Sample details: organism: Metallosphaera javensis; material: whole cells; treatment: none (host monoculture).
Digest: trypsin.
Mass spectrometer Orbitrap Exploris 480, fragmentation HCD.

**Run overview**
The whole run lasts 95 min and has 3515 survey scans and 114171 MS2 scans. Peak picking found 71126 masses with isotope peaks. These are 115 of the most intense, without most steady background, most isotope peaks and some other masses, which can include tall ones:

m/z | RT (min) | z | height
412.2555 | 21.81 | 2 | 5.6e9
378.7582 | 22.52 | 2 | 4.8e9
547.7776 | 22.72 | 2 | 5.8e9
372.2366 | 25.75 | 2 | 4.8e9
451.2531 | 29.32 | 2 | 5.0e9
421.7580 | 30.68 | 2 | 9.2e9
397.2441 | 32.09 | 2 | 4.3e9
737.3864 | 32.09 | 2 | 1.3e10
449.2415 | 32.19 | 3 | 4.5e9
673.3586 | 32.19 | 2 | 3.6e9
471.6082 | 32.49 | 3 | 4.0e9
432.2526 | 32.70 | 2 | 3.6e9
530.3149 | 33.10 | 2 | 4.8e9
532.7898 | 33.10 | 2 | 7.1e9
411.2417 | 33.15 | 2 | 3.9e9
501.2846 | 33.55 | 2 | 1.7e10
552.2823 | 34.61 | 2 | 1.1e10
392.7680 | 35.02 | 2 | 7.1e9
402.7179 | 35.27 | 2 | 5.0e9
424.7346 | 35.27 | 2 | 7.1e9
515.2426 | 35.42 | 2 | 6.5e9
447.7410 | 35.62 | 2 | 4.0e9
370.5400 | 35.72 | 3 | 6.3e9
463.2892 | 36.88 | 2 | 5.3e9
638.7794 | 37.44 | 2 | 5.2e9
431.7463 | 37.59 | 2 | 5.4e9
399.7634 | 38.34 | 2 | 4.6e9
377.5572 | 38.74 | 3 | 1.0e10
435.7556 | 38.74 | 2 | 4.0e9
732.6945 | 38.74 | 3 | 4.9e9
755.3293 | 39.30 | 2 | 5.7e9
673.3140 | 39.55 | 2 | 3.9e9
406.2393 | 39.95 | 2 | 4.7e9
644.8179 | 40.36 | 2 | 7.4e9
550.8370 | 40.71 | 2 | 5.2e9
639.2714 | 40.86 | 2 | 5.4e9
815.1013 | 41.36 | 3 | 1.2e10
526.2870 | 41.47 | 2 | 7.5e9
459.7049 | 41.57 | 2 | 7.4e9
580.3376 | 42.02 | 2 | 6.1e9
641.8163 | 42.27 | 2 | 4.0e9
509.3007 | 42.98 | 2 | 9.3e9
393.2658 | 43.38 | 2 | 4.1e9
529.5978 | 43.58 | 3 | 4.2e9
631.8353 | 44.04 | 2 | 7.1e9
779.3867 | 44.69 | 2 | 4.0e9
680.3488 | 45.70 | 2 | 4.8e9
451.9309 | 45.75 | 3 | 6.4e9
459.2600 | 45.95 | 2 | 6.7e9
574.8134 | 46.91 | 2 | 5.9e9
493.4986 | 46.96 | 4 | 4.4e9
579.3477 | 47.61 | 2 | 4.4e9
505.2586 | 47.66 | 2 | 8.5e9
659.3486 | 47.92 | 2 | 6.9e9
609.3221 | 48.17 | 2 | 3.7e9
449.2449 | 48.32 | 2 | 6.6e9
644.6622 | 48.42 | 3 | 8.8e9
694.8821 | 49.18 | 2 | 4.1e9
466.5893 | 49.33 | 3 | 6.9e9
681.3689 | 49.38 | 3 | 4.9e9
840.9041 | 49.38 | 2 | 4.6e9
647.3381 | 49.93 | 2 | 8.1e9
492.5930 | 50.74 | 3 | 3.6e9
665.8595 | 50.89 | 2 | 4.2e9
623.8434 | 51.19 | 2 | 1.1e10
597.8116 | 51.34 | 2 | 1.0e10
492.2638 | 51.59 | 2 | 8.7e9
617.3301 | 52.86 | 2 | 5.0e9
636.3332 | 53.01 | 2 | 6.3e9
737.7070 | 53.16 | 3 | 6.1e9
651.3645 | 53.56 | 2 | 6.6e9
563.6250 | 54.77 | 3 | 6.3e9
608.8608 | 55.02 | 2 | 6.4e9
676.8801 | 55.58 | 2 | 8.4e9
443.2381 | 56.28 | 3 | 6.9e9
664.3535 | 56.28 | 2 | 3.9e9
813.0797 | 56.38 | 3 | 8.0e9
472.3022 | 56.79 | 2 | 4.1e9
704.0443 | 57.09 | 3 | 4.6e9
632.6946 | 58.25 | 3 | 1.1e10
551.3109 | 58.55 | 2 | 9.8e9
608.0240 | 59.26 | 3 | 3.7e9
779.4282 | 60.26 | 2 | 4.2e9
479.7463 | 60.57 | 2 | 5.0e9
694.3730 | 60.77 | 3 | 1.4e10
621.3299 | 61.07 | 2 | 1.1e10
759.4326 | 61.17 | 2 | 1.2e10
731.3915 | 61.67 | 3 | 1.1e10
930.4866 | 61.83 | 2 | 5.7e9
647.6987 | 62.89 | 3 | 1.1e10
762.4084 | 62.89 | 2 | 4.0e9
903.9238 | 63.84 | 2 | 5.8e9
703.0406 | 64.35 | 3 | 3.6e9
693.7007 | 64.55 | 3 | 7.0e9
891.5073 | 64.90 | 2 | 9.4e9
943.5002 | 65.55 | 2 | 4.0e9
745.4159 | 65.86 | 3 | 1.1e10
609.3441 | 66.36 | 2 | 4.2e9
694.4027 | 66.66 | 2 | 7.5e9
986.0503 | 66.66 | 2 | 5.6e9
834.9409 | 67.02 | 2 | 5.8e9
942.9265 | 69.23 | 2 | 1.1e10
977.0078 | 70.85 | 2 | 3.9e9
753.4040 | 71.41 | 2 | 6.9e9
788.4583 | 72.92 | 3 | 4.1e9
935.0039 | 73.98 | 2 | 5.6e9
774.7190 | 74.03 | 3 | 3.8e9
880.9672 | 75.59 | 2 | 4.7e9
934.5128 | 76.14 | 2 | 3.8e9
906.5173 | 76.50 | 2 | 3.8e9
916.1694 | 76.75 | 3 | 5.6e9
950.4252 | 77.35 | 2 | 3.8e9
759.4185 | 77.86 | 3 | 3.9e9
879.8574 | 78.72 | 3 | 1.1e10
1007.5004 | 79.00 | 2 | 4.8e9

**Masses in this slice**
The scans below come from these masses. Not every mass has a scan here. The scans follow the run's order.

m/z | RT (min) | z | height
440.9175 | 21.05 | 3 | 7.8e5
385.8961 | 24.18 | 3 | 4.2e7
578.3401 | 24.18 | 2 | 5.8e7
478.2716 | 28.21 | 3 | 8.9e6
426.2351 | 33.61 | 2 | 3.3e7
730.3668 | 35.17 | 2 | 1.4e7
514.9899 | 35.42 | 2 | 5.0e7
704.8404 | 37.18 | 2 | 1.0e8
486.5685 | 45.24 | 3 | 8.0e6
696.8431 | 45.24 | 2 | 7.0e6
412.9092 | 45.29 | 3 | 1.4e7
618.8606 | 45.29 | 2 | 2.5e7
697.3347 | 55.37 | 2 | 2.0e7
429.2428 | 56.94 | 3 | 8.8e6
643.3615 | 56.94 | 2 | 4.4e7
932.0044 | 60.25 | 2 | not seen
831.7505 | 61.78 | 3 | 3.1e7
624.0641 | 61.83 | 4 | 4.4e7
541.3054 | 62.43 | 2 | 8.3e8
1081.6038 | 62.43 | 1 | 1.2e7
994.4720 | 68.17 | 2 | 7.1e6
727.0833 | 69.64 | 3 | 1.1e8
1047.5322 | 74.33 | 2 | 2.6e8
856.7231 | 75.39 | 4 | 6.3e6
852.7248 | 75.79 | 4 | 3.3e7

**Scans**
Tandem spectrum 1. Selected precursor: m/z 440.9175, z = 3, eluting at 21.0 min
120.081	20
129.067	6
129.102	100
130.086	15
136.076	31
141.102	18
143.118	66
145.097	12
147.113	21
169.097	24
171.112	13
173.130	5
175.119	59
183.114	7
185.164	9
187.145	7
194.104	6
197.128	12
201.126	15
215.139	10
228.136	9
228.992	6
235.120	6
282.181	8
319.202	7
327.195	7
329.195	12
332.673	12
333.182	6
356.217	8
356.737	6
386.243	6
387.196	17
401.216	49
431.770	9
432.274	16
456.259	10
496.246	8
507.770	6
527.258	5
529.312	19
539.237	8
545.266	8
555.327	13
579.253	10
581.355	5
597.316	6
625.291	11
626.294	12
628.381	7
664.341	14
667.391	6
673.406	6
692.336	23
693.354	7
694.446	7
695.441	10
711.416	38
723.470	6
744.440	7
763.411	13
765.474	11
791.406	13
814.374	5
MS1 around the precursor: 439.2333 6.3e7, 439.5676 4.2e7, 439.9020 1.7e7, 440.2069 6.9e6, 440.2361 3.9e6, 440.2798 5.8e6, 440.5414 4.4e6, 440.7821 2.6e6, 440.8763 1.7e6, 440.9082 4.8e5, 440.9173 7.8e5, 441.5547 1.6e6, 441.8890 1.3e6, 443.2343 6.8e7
Proposed sequence: KVDPHAGLVATGR
Estimated probability: 0.45
Assignments: 175.119 y1, 194.104 y4-NH3^2+, 333.182 y3, 387.196 y4-NH3, 401.216 b8-NH3^2+, 673.406 y7, 744.440 y8

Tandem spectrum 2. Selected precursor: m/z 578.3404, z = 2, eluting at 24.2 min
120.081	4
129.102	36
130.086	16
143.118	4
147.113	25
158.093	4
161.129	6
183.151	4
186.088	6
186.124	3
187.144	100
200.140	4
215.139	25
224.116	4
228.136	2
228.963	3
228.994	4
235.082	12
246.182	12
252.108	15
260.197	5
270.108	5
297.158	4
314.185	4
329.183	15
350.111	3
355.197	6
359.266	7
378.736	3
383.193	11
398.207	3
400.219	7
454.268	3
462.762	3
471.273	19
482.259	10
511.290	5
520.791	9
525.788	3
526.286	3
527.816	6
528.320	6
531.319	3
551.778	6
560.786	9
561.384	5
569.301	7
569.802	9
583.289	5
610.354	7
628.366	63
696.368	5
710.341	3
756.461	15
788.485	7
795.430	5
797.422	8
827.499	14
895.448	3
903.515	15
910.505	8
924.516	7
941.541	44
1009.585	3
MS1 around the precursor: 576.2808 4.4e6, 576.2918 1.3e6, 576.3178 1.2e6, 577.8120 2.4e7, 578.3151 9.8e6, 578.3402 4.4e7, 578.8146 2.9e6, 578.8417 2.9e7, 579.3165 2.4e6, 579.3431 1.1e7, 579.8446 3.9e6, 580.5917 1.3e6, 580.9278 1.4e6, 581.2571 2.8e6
Proposed sequence: TINAKPGDIVK
Estimated probability: 0.99
Assignments: 129.102 y1-H2O, 130.086 y1-NH3, 147.113 y1, 158.093 int(NA-CO), 186.088 int(NA), 187.144 a2, 200.140 int(AK), 215.139 b2, 228.136 int(IN), 246.182 y2, 270.108 int(PGD), 314.185 int(NAK), 329.183 b3, 359.266 y3, 378.736 y7^2+, 383.193 b4-NH3, 400.219 b4, 462.762 y9-NH3^2+, 471.273 y9^2+, 482.259 int(PGDIV), 511.290 b5-NH3, 527.816 y10^2+, 528.320 b5, 531.319 y5, 610.354 y6-H2O, 628.366 y6, 756.461 y7, 797.422 b8, 827.499 y8, 910.505 b9, 924.516 y9-NH3, 941.541 y9

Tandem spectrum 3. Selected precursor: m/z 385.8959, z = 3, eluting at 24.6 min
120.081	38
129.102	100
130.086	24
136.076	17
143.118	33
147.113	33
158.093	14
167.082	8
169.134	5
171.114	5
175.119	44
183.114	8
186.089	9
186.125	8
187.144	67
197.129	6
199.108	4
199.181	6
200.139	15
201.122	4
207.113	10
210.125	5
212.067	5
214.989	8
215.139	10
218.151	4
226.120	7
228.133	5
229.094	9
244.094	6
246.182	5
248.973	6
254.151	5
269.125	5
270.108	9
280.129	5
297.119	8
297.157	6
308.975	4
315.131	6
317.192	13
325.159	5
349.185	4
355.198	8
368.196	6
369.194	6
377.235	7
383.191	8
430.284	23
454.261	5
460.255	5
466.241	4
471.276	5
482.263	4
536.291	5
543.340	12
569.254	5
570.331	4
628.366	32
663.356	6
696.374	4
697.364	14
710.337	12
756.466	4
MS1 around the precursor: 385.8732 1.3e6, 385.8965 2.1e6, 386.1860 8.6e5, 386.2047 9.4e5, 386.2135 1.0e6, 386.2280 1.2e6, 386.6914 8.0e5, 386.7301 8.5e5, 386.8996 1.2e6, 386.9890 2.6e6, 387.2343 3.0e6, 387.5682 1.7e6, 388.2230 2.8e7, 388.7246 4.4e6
Same neutral mass as scan 2, in a different charge state and at about the same time. The peaks in common include that scan's b2, y1, y2, y6, y7 and y9^2+.
Proposed sequence: TINAKPGDIVK
Estimated probability: 0.99
Assignments: 129.102 y1-H2O, 130.086 y1-NH3, 147.113 y1, 187.144 a2, 197.129 b2-H2O, 215.139 b2, 246.182 y2, 270.108 int(PGD), 383.191 b4-NH3, 471.276 y9^2+, 482.263 int(PGDIV), 628.366 y6, 756.466 y7

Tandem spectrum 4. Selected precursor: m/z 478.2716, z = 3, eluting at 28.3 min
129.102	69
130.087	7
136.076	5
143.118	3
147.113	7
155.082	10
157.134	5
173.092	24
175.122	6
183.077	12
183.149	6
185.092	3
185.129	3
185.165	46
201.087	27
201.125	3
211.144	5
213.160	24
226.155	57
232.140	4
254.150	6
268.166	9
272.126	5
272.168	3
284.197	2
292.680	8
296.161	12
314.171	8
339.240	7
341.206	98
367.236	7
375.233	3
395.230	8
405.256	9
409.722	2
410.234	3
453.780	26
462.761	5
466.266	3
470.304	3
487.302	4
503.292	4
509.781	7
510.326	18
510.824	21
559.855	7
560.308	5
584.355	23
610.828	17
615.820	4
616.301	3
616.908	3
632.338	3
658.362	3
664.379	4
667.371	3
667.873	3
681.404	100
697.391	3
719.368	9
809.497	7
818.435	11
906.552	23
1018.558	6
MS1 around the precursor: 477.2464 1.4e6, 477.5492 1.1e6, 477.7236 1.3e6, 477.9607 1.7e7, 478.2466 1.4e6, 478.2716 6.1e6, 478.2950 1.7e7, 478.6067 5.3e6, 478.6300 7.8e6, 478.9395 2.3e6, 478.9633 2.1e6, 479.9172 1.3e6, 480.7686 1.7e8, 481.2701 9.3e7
Proposed sequence: no reliable match

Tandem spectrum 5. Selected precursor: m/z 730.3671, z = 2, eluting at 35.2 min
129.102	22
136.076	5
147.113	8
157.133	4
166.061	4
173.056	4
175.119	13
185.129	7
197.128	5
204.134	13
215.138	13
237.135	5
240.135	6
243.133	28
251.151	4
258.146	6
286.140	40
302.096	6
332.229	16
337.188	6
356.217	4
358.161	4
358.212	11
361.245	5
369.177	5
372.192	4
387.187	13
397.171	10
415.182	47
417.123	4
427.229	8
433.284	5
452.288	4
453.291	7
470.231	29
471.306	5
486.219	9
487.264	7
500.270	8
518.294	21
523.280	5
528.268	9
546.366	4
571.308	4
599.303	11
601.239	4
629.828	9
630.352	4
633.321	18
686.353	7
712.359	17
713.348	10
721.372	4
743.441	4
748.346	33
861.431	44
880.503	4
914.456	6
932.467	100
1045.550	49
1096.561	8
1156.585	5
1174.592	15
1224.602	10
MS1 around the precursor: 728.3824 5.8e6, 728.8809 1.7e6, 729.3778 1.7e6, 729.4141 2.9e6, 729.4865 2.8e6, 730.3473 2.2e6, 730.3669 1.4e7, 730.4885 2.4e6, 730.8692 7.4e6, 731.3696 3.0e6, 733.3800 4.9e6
Proposed sequence: GDLEIAVEDGEKGK
Estimated probability: 0.99
Assignments: 129.102 y1-H2O, 147.113 y1, 157.133 int(IA-CO), 173.056 b2, 185.129 int(IA), 204.134 y2, 215.138 int(LE-CO), 243.133 int(LE), 258.146 a3, 286.140 b3, 302.096 int(EDG), 332.229 y3, 356.217 int(LEI), 358.161 int(DLE), 387.187 a4, 397.171 b4-H2O, 415.182 b4, 500.270 a5, 518.294 y5, 523.280 y10^2+, 528.268 b5, 571.308 a6, 599.303 b6, 633.321 y6, 861.431 y8, 914.456 y9-H2O, 932.467 y9, 1045.550 y10, 1156.585 y11-H2O, 1174.592 y11

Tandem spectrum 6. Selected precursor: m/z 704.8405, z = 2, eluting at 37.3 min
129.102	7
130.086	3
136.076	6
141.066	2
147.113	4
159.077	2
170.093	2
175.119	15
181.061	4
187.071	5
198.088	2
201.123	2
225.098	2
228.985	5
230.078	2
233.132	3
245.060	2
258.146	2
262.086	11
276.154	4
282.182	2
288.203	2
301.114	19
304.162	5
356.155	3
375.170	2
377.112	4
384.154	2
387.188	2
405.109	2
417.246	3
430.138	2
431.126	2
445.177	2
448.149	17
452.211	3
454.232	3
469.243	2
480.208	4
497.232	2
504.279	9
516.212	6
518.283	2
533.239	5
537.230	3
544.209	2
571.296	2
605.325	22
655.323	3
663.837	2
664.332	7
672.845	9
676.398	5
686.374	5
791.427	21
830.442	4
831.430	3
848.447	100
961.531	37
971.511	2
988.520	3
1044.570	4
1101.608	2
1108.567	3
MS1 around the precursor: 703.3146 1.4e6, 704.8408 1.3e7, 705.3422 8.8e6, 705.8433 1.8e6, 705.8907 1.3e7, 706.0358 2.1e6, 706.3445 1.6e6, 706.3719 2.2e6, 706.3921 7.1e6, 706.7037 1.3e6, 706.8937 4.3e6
Proposed sequence: ADNM(ox)IGSVTSIER
Estimated probability: 0.99
Assignments: 159.077 a2, 175.119 y1, 187.071 b2, 201.123 int(VT), 230.078 int(DN), 258.146 int(IGS), 262.086 int(NM(ox)), 301.114 b3, 304.162 y2, 375.170 int(NM(ox)I), 377.112 int(DNM(ox)), 384.154 b4-CH4SO, 417.246 y3, 430.138 b4-H2O, 431.126 b4-NH3, 448.149 b4, 497.232 b5-CH4SO, 504.279 y4, 544.209 b5-NH3, 605.325 y5, 672.845 precursor-CH4SO^2+, 791.427 y7, 830.442 y8-H2O, 848.447 y8, 961.531 y9, 1044.570 y10-CH4SO, 1108.567 y10

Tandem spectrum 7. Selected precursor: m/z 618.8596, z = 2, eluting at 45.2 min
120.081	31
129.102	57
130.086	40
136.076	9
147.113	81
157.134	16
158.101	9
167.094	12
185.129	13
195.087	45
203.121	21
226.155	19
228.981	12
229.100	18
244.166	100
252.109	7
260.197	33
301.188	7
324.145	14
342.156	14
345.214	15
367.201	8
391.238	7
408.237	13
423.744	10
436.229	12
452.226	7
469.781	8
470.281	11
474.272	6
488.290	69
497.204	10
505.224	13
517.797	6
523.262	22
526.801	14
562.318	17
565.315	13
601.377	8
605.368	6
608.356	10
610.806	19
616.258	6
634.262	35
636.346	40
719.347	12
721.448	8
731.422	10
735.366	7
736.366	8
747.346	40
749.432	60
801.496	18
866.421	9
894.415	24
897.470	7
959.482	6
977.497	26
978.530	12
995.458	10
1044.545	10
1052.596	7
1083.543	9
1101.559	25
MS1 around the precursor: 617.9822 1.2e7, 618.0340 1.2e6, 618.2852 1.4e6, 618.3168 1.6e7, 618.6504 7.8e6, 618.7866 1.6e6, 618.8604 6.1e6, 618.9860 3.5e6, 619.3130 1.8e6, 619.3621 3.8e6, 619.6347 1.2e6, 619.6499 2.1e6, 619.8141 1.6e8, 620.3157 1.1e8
Proposed sequence: LAGGHSLIPMLK
Estimated probability: 0.99
Assignments: 129.102 y1-H2O, 130.086 y1-NH3, 147.113 y1, 157.134 a2, 167.094 int(GH-CO), 185.129 b2, 195.087 int(GH), 229.100 int(PM), 252.109 int(GGH), 260.197 y2, 391.238 y3, 408.237 a5, 423.744 b9^2+, 436.229 b5, 469.781 y8^2+, 470.281 y4-H2O, 488.290 y4, 517.797 y10-H2O^2+, 523.262 b6, 526.801 y10^2+, 562.318 y11^2+, 601.377 y5, 608.356 a7, 636.346 b7, 731.422 b8-H2O, 749.432 b8, 801.496 y7, 1052.596 y10

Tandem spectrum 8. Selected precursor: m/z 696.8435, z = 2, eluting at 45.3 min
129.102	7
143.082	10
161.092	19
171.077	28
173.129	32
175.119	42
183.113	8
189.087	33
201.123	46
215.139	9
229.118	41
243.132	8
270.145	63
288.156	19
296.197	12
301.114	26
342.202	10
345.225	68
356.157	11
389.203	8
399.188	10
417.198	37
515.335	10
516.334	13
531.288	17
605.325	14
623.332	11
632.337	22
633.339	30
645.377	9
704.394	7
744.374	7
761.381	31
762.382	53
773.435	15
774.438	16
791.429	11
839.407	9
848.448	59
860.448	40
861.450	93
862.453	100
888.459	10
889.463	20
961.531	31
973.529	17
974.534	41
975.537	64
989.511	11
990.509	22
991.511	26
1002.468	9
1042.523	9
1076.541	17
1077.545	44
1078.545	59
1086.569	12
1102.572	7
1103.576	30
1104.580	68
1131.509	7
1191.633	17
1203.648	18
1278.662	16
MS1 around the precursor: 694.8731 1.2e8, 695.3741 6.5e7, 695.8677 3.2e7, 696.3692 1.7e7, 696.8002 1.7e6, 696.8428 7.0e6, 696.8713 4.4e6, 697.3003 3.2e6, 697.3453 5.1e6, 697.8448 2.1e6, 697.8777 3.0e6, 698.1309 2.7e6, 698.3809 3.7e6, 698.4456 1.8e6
Against scan 6, the neutral mass is about 15.99 Da lighter. The peaks in common include that scan's b3, y1, y5, y7, y8 and y9.
Proposed sequence: ADNMIGSVTSIER
Estimated probability: 0.90
Assignments: 175.119 y1, 301.114 b3, 605.325 y5, 704.394 y6, 791.429 y7, 848.448 y8, 961.531 y9

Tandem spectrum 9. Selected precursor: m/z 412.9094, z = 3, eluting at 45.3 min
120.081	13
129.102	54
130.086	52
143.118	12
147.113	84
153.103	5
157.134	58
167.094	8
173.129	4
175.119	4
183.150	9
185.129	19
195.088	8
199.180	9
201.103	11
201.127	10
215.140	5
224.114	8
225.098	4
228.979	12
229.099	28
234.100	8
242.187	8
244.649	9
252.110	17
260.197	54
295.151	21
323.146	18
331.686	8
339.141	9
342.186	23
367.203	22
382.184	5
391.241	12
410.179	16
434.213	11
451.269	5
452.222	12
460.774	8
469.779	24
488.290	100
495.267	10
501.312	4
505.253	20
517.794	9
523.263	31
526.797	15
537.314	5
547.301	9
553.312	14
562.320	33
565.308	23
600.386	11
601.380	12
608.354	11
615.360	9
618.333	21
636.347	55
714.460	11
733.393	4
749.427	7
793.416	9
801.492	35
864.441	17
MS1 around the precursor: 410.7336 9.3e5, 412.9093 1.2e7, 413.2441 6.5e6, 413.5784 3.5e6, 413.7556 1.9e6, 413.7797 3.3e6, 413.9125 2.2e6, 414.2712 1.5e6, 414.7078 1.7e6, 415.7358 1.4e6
The same neutral mass as scan 7, in a different charge state and at about the same time. The peaks in common include that scan's y2, y3, y4, y5, y7, y8^2+, y10^2+ and y11^2+.
Proposed sequence: LAGGHSLIPMLK
Estimated probability: 0.99
Assignments: 129.102 y1-H2O, 130.086 y1-NH3, 147.113 y1, 157.134 a2, 167.094 int(GH-CO), 185.129 b2, 195.088 int(GH), 225.098 int(HS), 229.099 int(PM), 242.187 y2-H2O, 244.649 y4^2+, 252.110 int(GGH), 260.197 y2, 323.146 int(AGGH), 339.141 int(GGHS), 342.186 int(IPM), 391.241 y3, 451.269 int(HSLI), 460.774 y8-H2O^2+, 469.779 y8^2+, 488.290 y4, 495.267 a6, 505.253 b6-H2O, 517.794 y10-H2O^2+, 523.263 b6, 526.797 y10^2+, 553.312 y11-H2O^2+, 562.320 y11^2+, 601.380 y5, 608.354 a7, 618.333 b7-H2O, 636.347 b7, 714.460 y6, 749.427 b8, 801.492 y7

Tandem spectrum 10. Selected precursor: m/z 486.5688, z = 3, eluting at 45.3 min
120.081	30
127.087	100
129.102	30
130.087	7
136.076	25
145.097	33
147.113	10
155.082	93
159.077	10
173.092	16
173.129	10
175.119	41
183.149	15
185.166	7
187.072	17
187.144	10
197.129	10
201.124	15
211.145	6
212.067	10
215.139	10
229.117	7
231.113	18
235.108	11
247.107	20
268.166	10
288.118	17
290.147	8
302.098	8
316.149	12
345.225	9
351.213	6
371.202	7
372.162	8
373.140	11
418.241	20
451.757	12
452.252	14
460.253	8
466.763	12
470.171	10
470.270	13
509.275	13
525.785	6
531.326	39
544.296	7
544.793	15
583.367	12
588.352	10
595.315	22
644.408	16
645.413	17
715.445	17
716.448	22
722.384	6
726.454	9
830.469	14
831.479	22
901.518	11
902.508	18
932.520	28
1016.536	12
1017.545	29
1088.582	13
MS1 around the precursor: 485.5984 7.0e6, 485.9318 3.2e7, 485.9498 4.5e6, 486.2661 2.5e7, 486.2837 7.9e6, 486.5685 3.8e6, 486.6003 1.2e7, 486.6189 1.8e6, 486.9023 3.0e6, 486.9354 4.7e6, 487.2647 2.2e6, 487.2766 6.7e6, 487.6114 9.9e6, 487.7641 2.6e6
Proposed sequence: EYDFSDIKDGIR
Estimated probability: 0.90
Assignments: 120.081 imm. F, 136.076 imm. Y, 175.119 y1, 345.225 y3, 351.213 y6^2+, 452.252 y8^2+, 460.253 y4, 525.785 y9^2+, 588.352 y5

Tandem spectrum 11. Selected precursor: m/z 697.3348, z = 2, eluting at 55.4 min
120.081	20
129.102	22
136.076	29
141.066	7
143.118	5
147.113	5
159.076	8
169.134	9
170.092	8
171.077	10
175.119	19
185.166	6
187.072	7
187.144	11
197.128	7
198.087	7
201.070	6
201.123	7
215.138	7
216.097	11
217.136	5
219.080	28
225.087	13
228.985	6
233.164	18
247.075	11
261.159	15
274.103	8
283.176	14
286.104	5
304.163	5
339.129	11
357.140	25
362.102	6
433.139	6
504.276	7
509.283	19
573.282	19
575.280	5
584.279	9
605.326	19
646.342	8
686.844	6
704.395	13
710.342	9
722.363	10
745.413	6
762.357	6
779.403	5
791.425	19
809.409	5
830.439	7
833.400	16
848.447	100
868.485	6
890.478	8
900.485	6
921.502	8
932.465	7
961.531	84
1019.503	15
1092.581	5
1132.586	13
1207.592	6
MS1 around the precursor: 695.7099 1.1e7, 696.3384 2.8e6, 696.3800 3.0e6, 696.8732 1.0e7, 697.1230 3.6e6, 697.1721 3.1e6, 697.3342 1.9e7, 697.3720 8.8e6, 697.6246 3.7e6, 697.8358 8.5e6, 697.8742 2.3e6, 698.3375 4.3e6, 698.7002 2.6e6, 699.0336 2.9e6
Relative to scan 8, this peptide measures about 0.98 Da heavier. The peaks in common include scan 8's y1, y5, y6, y7, y8 and y9.
Proposed sequence: ADN(deam)MIGSVTSIER
Estimated probability: 0.98
Assignments: 159.076 a2, 175.119 y1, 187.072 b2, 274.103 a3, 304.163 y2, 362.102 int(DN(deam)M), 433.139 b4, 504.276 y4, 605.326 y5, 704.395 y6, 791.425 y7, 830.439 y8-H2O, 848.447 y8, 961.531 y9, 1092.581 y10, 1207.592 y11

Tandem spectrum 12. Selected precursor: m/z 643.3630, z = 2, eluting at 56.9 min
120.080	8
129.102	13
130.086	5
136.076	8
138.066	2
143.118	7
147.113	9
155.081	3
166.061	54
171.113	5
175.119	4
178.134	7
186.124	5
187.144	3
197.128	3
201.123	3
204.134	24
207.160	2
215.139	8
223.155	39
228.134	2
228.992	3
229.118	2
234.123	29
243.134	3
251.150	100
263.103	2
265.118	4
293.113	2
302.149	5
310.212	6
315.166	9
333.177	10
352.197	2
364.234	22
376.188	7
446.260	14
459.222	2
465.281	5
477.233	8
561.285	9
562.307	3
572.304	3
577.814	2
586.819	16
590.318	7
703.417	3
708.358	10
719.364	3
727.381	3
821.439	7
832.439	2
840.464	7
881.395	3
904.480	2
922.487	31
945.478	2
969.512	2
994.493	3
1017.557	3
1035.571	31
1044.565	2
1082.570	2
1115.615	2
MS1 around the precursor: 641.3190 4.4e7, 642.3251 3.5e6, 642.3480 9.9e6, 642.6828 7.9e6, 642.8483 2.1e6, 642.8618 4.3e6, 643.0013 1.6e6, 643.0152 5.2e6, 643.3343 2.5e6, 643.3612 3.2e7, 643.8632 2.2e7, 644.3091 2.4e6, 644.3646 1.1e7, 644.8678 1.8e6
Proposed sequence: IHITLFDLEGK
Estimated probability: 0.99
Assignments: 120.080 imm. F, 129.102 y1-H2O, 130.086 y1-NH3, 147.113 y1, 186.124 y2-H2O, 187.144 int(IT-CO), 197.128 int(IT-H2O), 201.123 int(DL-CO), 204.134 y2, 215.139 int(IT), 223.155 a2, 229.118 int(DL), 243.134 int(LE), 251.150 b2, 263.103 int(FD), 315.166 y3-H2O, 333.177 y3, 352.197 int(HIT), 364.234 b3, 376.188 int(LFD), 446.260 y4, 465.281 b4, 477.233 int(TLFD), 561.285 y5, 577.814 y10-H2O^2+, 586.819 y10^2+, 708.358 y6, 821.439 y7, 840.464 b7, 904.480 y8-H2O, 922.487 y8, 1017.557 y9-H2O, 1035.571 y9

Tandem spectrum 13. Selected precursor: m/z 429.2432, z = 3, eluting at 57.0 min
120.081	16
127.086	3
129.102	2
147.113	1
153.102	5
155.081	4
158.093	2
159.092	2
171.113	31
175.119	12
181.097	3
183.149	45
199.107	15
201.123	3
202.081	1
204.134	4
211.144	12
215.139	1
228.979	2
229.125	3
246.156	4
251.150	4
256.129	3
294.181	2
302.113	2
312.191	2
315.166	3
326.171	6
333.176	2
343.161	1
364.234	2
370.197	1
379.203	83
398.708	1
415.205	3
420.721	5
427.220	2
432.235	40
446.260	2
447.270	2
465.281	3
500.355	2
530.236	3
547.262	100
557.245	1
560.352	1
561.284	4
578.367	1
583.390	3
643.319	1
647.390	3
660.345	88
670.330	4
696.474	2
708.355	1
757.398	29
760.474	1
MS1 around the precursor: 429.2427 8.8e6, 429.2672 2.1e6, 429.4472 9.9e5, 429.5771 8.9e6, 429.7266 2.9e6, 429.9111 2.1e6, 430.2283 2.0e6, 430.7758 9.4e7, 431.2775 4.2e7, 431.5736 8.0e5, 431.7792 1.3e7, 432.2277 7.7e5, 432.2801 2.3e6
The same neutral mass as scan 12, in a different charge state and at about the same time. Recurring here: scan 12's b3, b4, y1, y2, y3, y4, y5 and y6.
Proposed sequence: IHITLFDLEGK
Estimated probability: 0.90
Assignments: 120.081 imm. F, 129.102 y1-H2O, 147.113 y1, 204.134 y2, 251.150 b2, 315.166 y3-H2O, 333.176 y3, 364.234 b3, 446.260 y4, 447.270 b4-H2O, 465.281 b4, 560.352 b5-H2O, 561.284 y5, 578.367 b5, 708.355 y6

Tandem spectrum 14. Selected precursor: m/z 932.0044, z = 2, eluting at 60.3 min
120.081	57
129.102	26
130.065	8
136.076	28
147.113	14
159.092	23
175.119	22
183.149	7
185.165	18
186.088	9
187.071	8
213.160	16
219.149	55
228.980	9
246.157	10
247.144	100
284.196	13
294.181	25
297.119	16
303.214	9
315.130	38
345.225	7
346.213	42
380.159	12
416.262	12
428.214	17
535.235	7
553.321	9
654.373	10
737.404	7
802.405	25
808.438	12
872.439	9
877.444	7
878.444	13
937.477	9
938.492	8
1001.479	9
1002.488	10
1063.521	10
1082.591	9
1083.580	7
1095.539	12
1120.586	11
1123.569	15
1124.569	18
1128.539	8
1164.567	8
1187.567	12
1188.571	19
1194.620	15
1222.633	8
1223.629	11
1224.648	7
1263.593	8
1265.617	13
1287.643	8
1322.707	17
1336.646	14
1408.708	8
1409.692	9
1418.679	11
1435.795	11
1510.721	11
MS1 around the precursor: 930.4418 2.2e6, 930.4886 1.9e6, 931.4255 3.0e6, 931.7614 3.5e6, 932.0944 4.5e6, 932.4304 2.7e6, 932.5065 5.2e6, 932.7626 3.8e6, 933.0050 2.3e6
Proposed sequence: EGQIIKVENAWTTVFK
Estimated probability: 0.99
Assignments: 120.081 imm. F, 129.102 y1-H2O, 147.113 y1, 159.092 imm. W, 187.071 b2, 294.181 y2, 297.119 b3-H2O, 315.130 b3, 428.214 b4, 1082.591 b10, 1095.539 y9, 1194.620 y10, 1322.707 y11, 1435.795 y12

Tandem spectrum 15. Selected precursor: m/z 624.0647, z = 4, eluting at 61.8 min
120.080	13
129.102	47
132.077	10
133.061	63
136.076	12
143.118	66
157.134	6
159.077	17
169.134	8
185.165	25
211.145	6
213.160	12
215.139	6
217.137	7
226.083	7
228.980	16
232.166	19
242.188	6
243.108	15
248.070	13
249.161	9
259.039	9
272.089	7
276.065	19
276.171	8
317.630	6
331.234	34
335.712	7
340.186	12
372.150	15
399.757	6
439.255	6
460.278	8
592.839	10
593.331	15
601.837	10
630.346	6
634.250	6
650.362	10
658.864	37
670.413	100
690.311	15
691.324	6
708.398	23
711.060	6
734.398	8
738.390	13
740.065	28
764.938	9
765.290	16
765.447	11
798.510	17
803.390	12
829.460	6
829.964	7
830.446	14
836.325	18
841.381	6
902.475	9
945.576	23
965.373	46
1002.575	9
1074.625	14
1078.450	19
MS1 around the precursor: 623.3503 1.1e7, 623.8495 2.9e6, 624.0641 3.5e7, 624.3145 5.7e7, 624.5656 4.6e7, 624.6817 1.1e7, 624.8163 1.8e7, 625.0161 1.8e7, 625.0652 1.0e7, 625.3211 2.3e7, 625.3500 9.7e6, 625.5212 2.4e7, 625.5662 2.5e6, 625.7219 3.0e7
Proposed sequence: DC(cam)SEK(me)MAELVNQEFKPLEVK(me)A
Estimated probability: 0.65
Not ruled out: DC(cam)SE(me)KMAELVNQEFKPLEVK(me)A (0.20)
Localization is not certain.
Assignments (first sequence): 120.080 imm. F, 185.165 int(LV-CO), 211.145 int(PL), 213.160 int(LV), 215.139 y2-NH3, 232.166 y2, 242.188 int(VK(me)), 243.108 int(NQ), 248.070 a2, 276.065 b2, 276.171 int(FK), 317.630 b5^2+, 331.234 y3, 335.712 y6^2+, 340.186 int(PLE), 372.150 int(NQE), 399.757 y7^2+, 439.255 int(PLEV), 460.278 y4, 592.839 y10-H2O^2+, 593.331 y10-NH3^2+, 601.837 y10^2+, 634.250 b5, 658.864 y11^2+, 670.413 y6, 708.398 y12^2+, 711.060 y18^3+, 740.065 y19^3+, 764.938 y13^2+, 765.290 b6, 798.510 y7, 829.460 y14^2+, 829.964 y14^2+ M+1, 836.325 b7, 945.576 y8, 965.373 b8, 1074.625 y9, 1078.450 b9

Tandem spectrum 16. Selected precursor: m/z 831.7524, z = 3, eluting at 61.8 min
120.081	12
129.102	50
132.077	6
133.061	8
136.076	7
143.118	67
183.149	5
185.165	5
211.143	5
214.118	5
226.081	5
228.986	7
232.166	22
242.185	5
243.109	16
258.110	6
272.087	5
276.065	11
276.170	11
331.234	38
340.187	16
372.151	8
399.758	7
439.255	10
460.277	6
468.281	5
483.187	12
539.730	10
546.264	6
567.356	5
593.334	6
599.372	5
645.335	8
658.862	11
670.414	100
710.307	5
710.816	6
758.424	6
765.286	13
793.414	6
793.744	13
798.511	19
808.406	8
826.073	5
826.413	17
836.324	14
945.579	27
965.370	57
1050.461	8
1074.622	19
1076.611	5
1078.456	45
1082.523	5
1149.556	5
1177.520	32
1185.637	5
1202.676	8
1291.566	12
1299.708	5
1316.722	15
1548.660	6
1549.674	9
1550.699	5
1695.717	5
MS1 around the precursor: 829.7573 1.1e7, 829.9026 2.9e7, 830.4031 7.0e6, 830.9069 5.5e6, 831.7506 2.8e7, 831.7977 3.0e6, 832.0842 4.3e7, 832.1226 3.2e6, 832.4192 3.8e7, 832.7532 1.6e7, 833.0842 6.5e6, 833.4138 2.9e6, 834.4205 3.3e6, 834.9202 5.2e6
Proposed sequence: DC(cam)SEK(me)MAELVNQEFKPLEVK(me)A
Estimated probability: 0.65
Not ruled out: DC(cam)SE(me)KMAELVNQEFKPLEVK(me)A (0.20)
Localization is not certain.
Assignments (first sequence): 120.081 imm. F, 183.149 int(PL-CO), 211.143 int(PL), 214.118 int(VN), 232.166 y2, 242.185 int(VK(me)), 243.109 int(NQ), 258.110 int(QE), 276.065 b2, 276.170 int(FK), 331.234 y3, 340.187 int(PLE), 372.151 int(NQE), 399.758 y7^2+, 439.255 int(PLEV), 460.277 y4, 468.281 int(KPLE), 483.187 b8^2+, 539.730 b9^2+, 593.334 y10-NH3^2+, 658.862 y11^2+, 670.414 y6, 710.307 b12^2+, 765.286 b6, 793.414 y20^3+, 793.744 y20^3+ M+1, 798.511 y7, 826.073 precursor-NH3^3+, 836.324 b7, 945.579 y8, 965.370 b8, 1050.461 a9, 1074.622 y9, 1078.456 b9, 1177.520 b10, 1185.637 y10-NH3, 1202.676 y10, 1291.566 b11, 1299.708 y11-NH3, 1316.722 y11, 1548.660 b13, 1549.674 b13 M+1, 1695.717 b14

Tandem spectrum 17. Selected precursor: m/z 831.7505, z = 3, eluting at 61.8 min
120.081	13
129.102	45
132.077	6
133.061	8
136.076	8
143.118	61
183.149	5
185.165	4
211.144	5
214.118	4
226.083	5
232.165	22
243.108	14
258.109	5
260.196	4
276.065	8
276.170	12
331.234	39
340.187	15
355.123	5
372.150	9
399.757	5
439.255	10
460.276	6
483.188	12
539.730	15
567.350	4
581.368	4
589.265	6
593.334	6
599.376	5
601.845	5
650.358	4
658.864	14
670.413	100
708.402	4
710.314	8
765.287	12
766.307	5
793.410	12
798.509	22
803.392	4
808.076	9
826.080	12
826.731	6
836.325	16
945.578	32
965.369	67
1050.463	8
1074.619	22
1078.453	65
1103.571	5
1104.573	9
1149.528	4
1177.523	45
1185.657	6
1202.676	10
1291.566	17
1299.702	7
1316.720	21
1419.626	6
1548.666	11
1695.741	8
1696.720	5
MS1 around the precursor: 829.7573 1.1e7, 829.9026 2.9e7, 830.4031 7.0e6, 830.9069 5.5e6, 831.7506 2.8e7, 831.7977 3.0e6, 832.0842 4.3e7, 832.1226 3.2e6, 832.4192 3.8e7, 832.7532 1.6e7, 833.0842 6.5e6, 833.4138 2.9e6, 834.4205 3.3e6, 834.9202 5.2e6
Proposed sequence: DC(cam)SEK(me)MAELVNQEFKPLEVK(me)A
Estimated probability: 0.65
Not ruled out: DC(cam)SE(me)KMAELVNQEFKPLEVK(me)A (0.20)
Localization is not certain.
Assignments (first sequence): 120.081 imm. F, 183.149 int(PL-CO), 211.144 int(PL), 214.118 int(VN), 232.165 y2, 243.108 int(NQ), 258.109 int(QE), 276.065 b2, 276.170 int(FK), 331.234 y3, 340.187 int(PLE), 372.150 int(NQE), 399.757 y7^2+, 439.255 int(PLEV), 460.276 y4, 483.188 b8^2+, 539.730 b9^2+, 581.368 int(PLEVK(me)), 589.265 b10^2+, 593.334 y10-NH3^2+, 601.845 y10^2+, 658.864 y11^2+, 670.413 y6, 708.402 y12^2+, 710.314 b12^2+, 765.287 b6, 793.410 y20^3+, 798.509 y7, 826.080 precursor-NH3^3+, 836.325 b7, 945.578 y8, 965.369 b8, 1050.463 a9, 1074.619 y9, 1078.453 b9, 1149.528 a10, 1177.523 b10, 1185.657 y10-NH3, 1202.676 y10, 1291.566 b11, 1299.702 y11-NH3, 1316.720 y11, 1419.626 b12, 1548.666 b13, 1695.741 b14

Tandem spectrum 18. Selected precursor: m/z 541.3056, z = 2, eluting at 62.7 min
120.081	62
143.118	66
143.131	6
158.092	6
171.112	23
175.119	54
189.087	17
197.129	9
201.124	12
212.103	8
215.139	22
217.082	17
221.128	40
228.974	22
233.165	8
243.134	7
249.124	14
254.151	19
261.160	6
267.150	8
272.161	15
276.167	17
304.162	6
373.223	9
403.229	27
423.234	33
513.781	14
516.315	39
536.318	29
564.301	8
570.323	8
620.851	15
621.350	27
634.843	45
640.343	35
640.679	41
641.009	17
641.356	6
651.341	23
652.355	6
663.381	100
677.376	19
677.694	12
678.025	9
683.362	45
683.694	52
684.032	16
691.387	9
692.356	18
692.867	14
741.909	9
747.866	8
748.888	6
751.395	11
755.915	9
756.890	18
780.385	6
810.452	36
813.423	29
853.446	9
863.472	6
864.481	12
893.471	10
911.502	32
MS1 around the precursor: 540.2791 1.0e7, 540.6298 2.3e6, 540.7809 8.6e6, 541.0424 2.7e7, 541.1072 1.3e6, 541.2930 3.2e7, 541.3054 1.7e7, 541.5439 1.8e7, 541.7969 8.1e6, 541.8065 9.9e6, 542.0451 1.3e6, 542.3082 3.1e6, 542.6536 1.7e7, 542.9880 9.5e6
Proposed sequence: GLTFFIVER
Estimated probability: 0.99
Assignments: 120.081 imm. F, 143.118 a2, 158.092 y1-NH3, 171.112 b2, 175.119 y1, 254.151 b3-H2O, 272.161 b3, 304.162 y2, 403.229 y3, 516.315 y4, 663.381 y5, 810.452 y6, 911.502 y7

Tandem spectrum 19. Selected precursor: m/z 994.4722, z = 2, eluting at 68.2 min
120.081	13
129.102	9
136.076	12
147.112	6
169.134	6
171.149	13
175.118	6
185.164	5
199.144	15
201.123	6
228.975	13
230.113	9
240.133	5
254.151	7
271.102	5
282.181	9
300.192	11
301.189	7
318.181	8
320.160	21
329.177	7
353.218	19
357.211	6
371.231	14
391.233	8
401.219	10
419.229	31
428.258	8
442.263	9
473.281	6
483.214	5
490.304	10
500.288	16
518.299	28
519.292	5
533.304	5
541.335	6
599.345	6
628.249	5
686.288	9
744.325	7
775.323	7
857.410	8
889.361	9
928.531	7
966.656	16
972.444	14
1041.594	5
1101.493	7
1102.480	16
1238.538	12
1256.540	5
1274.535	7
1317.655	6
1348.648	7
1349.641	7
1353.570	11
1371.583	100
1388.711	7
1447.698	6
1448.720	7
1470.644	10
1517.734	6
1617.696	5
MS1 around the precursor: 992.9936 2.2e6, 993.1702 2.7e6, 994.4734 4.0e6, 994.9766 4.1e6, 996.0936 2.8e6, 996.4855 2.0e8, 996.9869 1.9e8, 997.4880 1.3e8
Proposed sequence: VVTAFVPGDGGVNFIDEHD
Estimated probability: 0.99
Assignments: 120.081 imm. F, 171.149 a2, 199.144 b2, 201.123 int(VT), 254.151 int(VPG), 271.102 y2, 282.181 b3-H2O, 300.192 b3, 318.181 int(AFV), 320.160 int(TAF), 353.218 b4-H2O, 371.231 b4, 401.219 int(FVPG), 419.229 int(VTAF), 490.304 a5, 500.288 b5-H2O, 518.299 b5, 599.345 b6-H2O, 628.249 y5, 686.288 y13^2+, 775.323 y6, 889.361 y7, 1102.480 y10, 1256.540 y12-H2O, 1274.535 y12, 1353.570 y13-H2O, 1371.583 y13, 1470.644 y14, 1617.696 y15

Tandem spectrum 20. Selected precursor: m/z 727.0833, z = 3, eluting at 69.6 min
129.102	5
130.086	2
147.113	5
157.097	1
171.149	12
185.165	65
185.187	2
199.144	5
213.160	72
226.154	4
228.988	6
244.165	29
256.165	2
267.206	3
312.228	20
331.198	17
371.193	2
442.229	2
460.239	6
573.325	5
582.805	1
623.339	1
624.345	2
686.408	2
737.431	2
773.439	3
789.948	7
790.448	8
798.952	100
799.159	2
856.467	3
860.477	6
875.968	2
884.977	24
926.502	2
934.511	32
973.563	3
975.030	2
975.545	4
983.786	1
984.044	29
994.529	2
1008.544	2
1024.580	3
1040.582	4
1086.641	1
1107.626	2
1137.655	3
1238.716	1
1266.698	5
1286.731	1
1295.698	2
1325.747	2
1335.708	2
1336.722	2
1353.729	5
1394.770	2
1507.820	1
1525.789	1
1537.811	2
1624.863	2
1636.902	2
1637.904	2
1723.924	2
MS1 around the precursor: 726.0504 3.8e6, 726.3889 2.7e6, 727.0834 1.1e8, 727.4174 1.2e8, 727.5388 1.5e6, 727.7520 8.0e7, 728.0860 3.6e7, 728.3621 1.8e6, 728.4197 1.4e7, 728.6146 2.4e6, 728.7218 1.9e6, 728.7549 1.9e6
Proposed sequence: VLVVGDPGRAELLSSLLESPK
Estimated probability: 0.99
Assignments: 129.102 y1-H2O, 130.086 y1-NH3, 147.113 y1, 157.097 y3-H2O^2+, 171.149 int(VV-CO), 185.165 a2, 199.144 int(VV), 213.160 b2, 226.154 y2-H2O, 244.165 y2, 256.165 int(VVG), 312.228 b3, 331.198 y3, 371.193 int(VVGD), 442.229 y4-H2O, 460.239 y4, 573.325 y5, 623.339 y18^3+, 624.345 int(PGRAEL), 686.408 y6, 773.439 y7, 789.948 y15-H2O^2+, 790.448 y15-H2O^2+ M+1, 798.952 y15^2+, 856.467 y16^2+, 860.477 y8, 875.968 y17-H2O^2+, 884.977 y17^2+, 934.511 y18^2+, 973.563 y9, 975.030 y19-H2O^2+, 984.044 y19^2+, 1040.582 y20^2+, 1086.641 y10, 1286.731 y12

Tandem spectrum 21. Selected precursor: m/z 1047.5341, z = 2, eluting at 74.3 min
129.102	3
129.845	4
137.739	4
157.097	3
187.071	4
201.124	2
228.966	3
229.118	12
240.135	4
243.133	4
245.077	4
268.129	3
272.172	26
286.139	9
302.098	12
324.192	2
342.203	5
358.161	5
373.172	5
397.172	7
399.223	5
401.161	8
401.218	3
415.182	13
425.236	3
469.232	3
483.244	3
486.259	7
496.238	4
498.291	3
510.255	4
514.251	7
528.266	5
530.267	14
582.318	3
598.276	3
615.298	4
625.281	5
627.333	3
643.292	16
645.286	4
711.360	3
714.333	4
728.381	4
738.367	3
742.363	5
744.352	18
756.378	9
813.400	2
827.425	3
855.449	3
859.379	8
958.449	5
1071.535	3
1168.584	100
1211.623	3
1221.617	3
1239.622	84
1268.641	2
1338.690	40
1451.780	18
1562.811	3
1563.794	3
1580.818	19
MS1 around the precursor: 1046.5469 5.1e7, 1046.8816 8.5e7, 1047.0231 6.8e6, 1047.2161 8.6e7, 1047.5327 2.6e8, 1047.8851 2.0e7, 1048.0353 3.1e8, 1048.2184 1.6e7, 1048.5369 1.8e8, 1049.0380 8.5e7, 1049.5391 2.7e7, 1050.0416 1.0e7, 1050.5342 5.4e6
Proposed sequence: LDEGVELVAPLVDVDEEPR
Estimated probability: 0.99
Assignments: 129.102 int(GV-CO), 157.097 int(GV), 187.071 int(EG), 201.124 a2, 229.118 b2, 243.133 int(EL), 245.077 int(DE), 268.129 int(EGV-H2O), 272.172 y2, 286.139 int(EGV), 302.098 int(DEG), 324.192 int(VEL-H2O), 342.203 int(VEL), 358.161 b3, 397.172 b4-H2O, 399.223 int(GVEL), 401.218 y3, 415.182 b4, 425.236 int(PLVD), 486.259 a5, 496.238 b5-H2O, 514.251 b5, 615.298 a6, 625.281 b6-H2O, 643.292 b6, 645.286 y5, 728.381 a7, 738.367 b7-H2O, 744.352 y6, 756.378 b7, 855.449 b8, 859.379 y7, 958.449 y8, 1071.535 y9, 1168.584 y10, 1221.617 y11-H2O, 1239.622 y11, 1338.690 y12, 1451.780 y13, 1562.811 y14-H2O, 1563.794 y14-NH3, 1580.818 y14

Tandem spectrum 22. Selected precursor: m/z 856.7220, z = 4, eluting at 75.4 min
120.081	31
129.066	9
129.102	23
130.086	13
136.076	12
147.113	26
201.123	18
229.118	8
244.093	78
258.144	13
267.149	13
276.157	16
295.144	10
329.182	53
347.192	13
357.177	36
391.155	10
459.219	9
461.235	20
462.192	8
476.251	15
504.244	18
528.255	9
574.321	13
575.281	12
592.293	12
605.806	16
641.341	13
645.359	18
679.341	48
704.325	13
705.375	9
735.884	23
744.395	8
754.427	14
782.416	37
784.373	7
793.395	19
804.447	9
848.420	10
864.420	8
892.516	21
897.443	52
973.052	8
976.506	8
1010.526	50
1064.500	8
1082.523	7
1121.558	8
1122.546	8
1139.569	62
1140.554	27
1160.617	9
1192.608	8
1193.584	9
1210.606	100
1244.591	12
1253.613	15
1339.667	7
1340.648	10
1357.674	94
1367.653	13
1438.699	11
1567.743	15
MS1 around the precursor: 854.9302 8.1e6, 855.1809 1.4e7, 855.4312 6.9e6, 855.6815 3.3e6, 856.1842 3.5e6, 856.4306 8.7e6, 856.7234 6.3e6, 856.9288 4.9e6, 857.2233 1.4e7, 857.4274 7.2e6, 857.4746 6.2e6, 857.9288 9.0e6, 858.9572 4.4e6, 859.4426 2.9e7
Proposed sequence: NYIHLIPLVERPAILDSVNM(ox)NLGYILAVEK
Estimated probability: 0.60
Assignments: 129.102 y1-H2O, 130.086 y1-NH3, 136.076 imm. Y, 147.113 y1, 258.144 y2-H2O, 276.157 y2, 528.255 b4, 641.341 b5, 754.427 b6, 892.516 y8, 973.052 b17^2+

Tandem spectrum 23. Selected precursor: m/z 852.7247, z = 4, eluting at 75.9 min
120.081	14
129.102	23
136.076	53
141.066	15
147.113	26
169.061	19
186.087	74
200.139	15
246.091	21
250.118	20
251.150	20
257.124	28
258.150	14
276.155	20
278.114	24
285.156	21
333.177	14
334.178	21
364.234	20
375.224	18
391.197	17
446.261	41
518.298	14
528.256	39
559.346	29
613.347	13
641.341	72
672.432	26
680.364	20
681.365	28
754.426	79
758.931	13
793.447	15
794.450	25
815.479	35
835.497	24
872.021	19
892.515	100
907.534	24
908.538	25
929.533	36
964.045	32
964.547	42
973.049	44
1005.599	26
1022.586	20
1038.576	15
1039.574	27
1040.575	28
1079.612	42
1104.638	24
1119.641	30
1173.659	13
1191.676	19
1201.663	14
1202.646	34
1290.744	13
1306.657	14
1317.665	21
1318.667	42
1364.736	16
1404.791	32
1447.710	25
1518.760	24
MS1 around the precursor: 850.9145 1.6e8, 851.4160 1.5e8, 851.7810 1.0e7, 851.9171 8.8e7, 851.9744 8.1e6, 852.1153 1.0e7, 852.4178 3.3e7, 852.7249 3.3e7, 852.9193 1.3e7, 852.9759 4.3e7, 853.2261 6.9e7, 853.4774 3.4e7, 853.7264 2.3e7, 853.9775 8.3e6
Proposed sequence: NYIHLIPLVERPAILDSVNMNLGYILAVEK
Estimated probability: 0.99
Assignments: 129.102 y1-H2O, 136.076 imm. Y, 147.113 y1, 246.091 int(NM), 250.118 a2, 251.150 int(IH), 276.155 y2, 278.114 b2, 285.156 int(NLG), 334.178 int(LGY), 364.234 int(IHL), 375.224 y3, 391.197 b3, 446.261 y4, 528.256 b4, 559.346 y5, 613.347 a5, 641.341 b5, 672.432 y6, 754.426 b6, 758.931 b13^2+, 815.479 b14^2+, 835.497 y7, 872.021 b15^2+, 892.515 y8, 929.533 b16^2+, 964.045 b17-H2O^2+, 964.547 b17-H2O^2+ M+1, 973.049 b17^2+, 1005.599 y9, 1022.586 b18^2+, 1079.612 b19^2+, 1119.641 y10, 1364.736 y12

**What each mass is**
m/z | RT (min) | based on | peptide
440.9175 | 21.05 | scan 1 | KVDPHAGLVATGR (only a guess)
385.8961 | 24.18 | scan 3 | TINAKPGDIVK
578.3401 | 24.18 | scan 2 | TINAKPGDIVK
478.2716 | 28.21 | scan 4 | unlabelled
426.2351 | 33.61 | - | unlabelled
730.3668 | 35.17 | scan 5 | GDLEIAVEDGEKGK
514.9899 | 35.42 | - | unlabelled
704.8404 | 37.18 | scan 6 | ADNM(ox)IGSVTSIER
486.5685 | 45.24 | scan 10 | EYDFSDIKDGIR
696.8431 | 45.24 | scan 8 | ADNMIGSVTSIER
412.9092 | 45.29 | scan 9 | LAGGHSLIPMLK
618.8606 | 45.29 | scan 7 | LAGGHSLIPMLK
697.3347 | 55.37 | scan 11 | ADN(deam)MIGSVTSIER
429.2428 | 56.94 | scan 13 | IHITLFDLEGK
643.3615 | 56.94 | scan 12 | IHITLFDLEGK
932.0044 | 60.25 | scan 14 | EGQIIKVENAWTTVFK
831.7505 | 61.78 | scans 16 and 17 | DC(cam)SEK(me)MAELVNQEFKPLEVK(me)A (site uncertain)
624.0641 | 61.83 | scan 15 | DC(cam)SEK(me)MAELVNQEFKPLEVK(me)A (site uncertain)
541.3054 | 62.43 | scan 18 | GLTFFIVER
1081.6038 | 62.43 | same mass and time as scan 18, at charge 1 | GLTFFIVER
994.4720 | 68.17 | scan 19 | VVTAFVPGDGGVNFIDEHD
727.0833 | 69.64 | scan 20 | VLVVGDPGRAELLSSLLESPK
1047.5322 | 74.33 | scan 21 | LDEGVELVAPLVDVDEEPR
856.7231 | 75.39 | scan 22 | NYIHLIPLVERPAILDSVNM(ox)NLGYILAVEK (uncertain)
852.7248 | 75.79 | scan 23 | NYIHLIPLVERPAILDSVNMNLGYILAVEK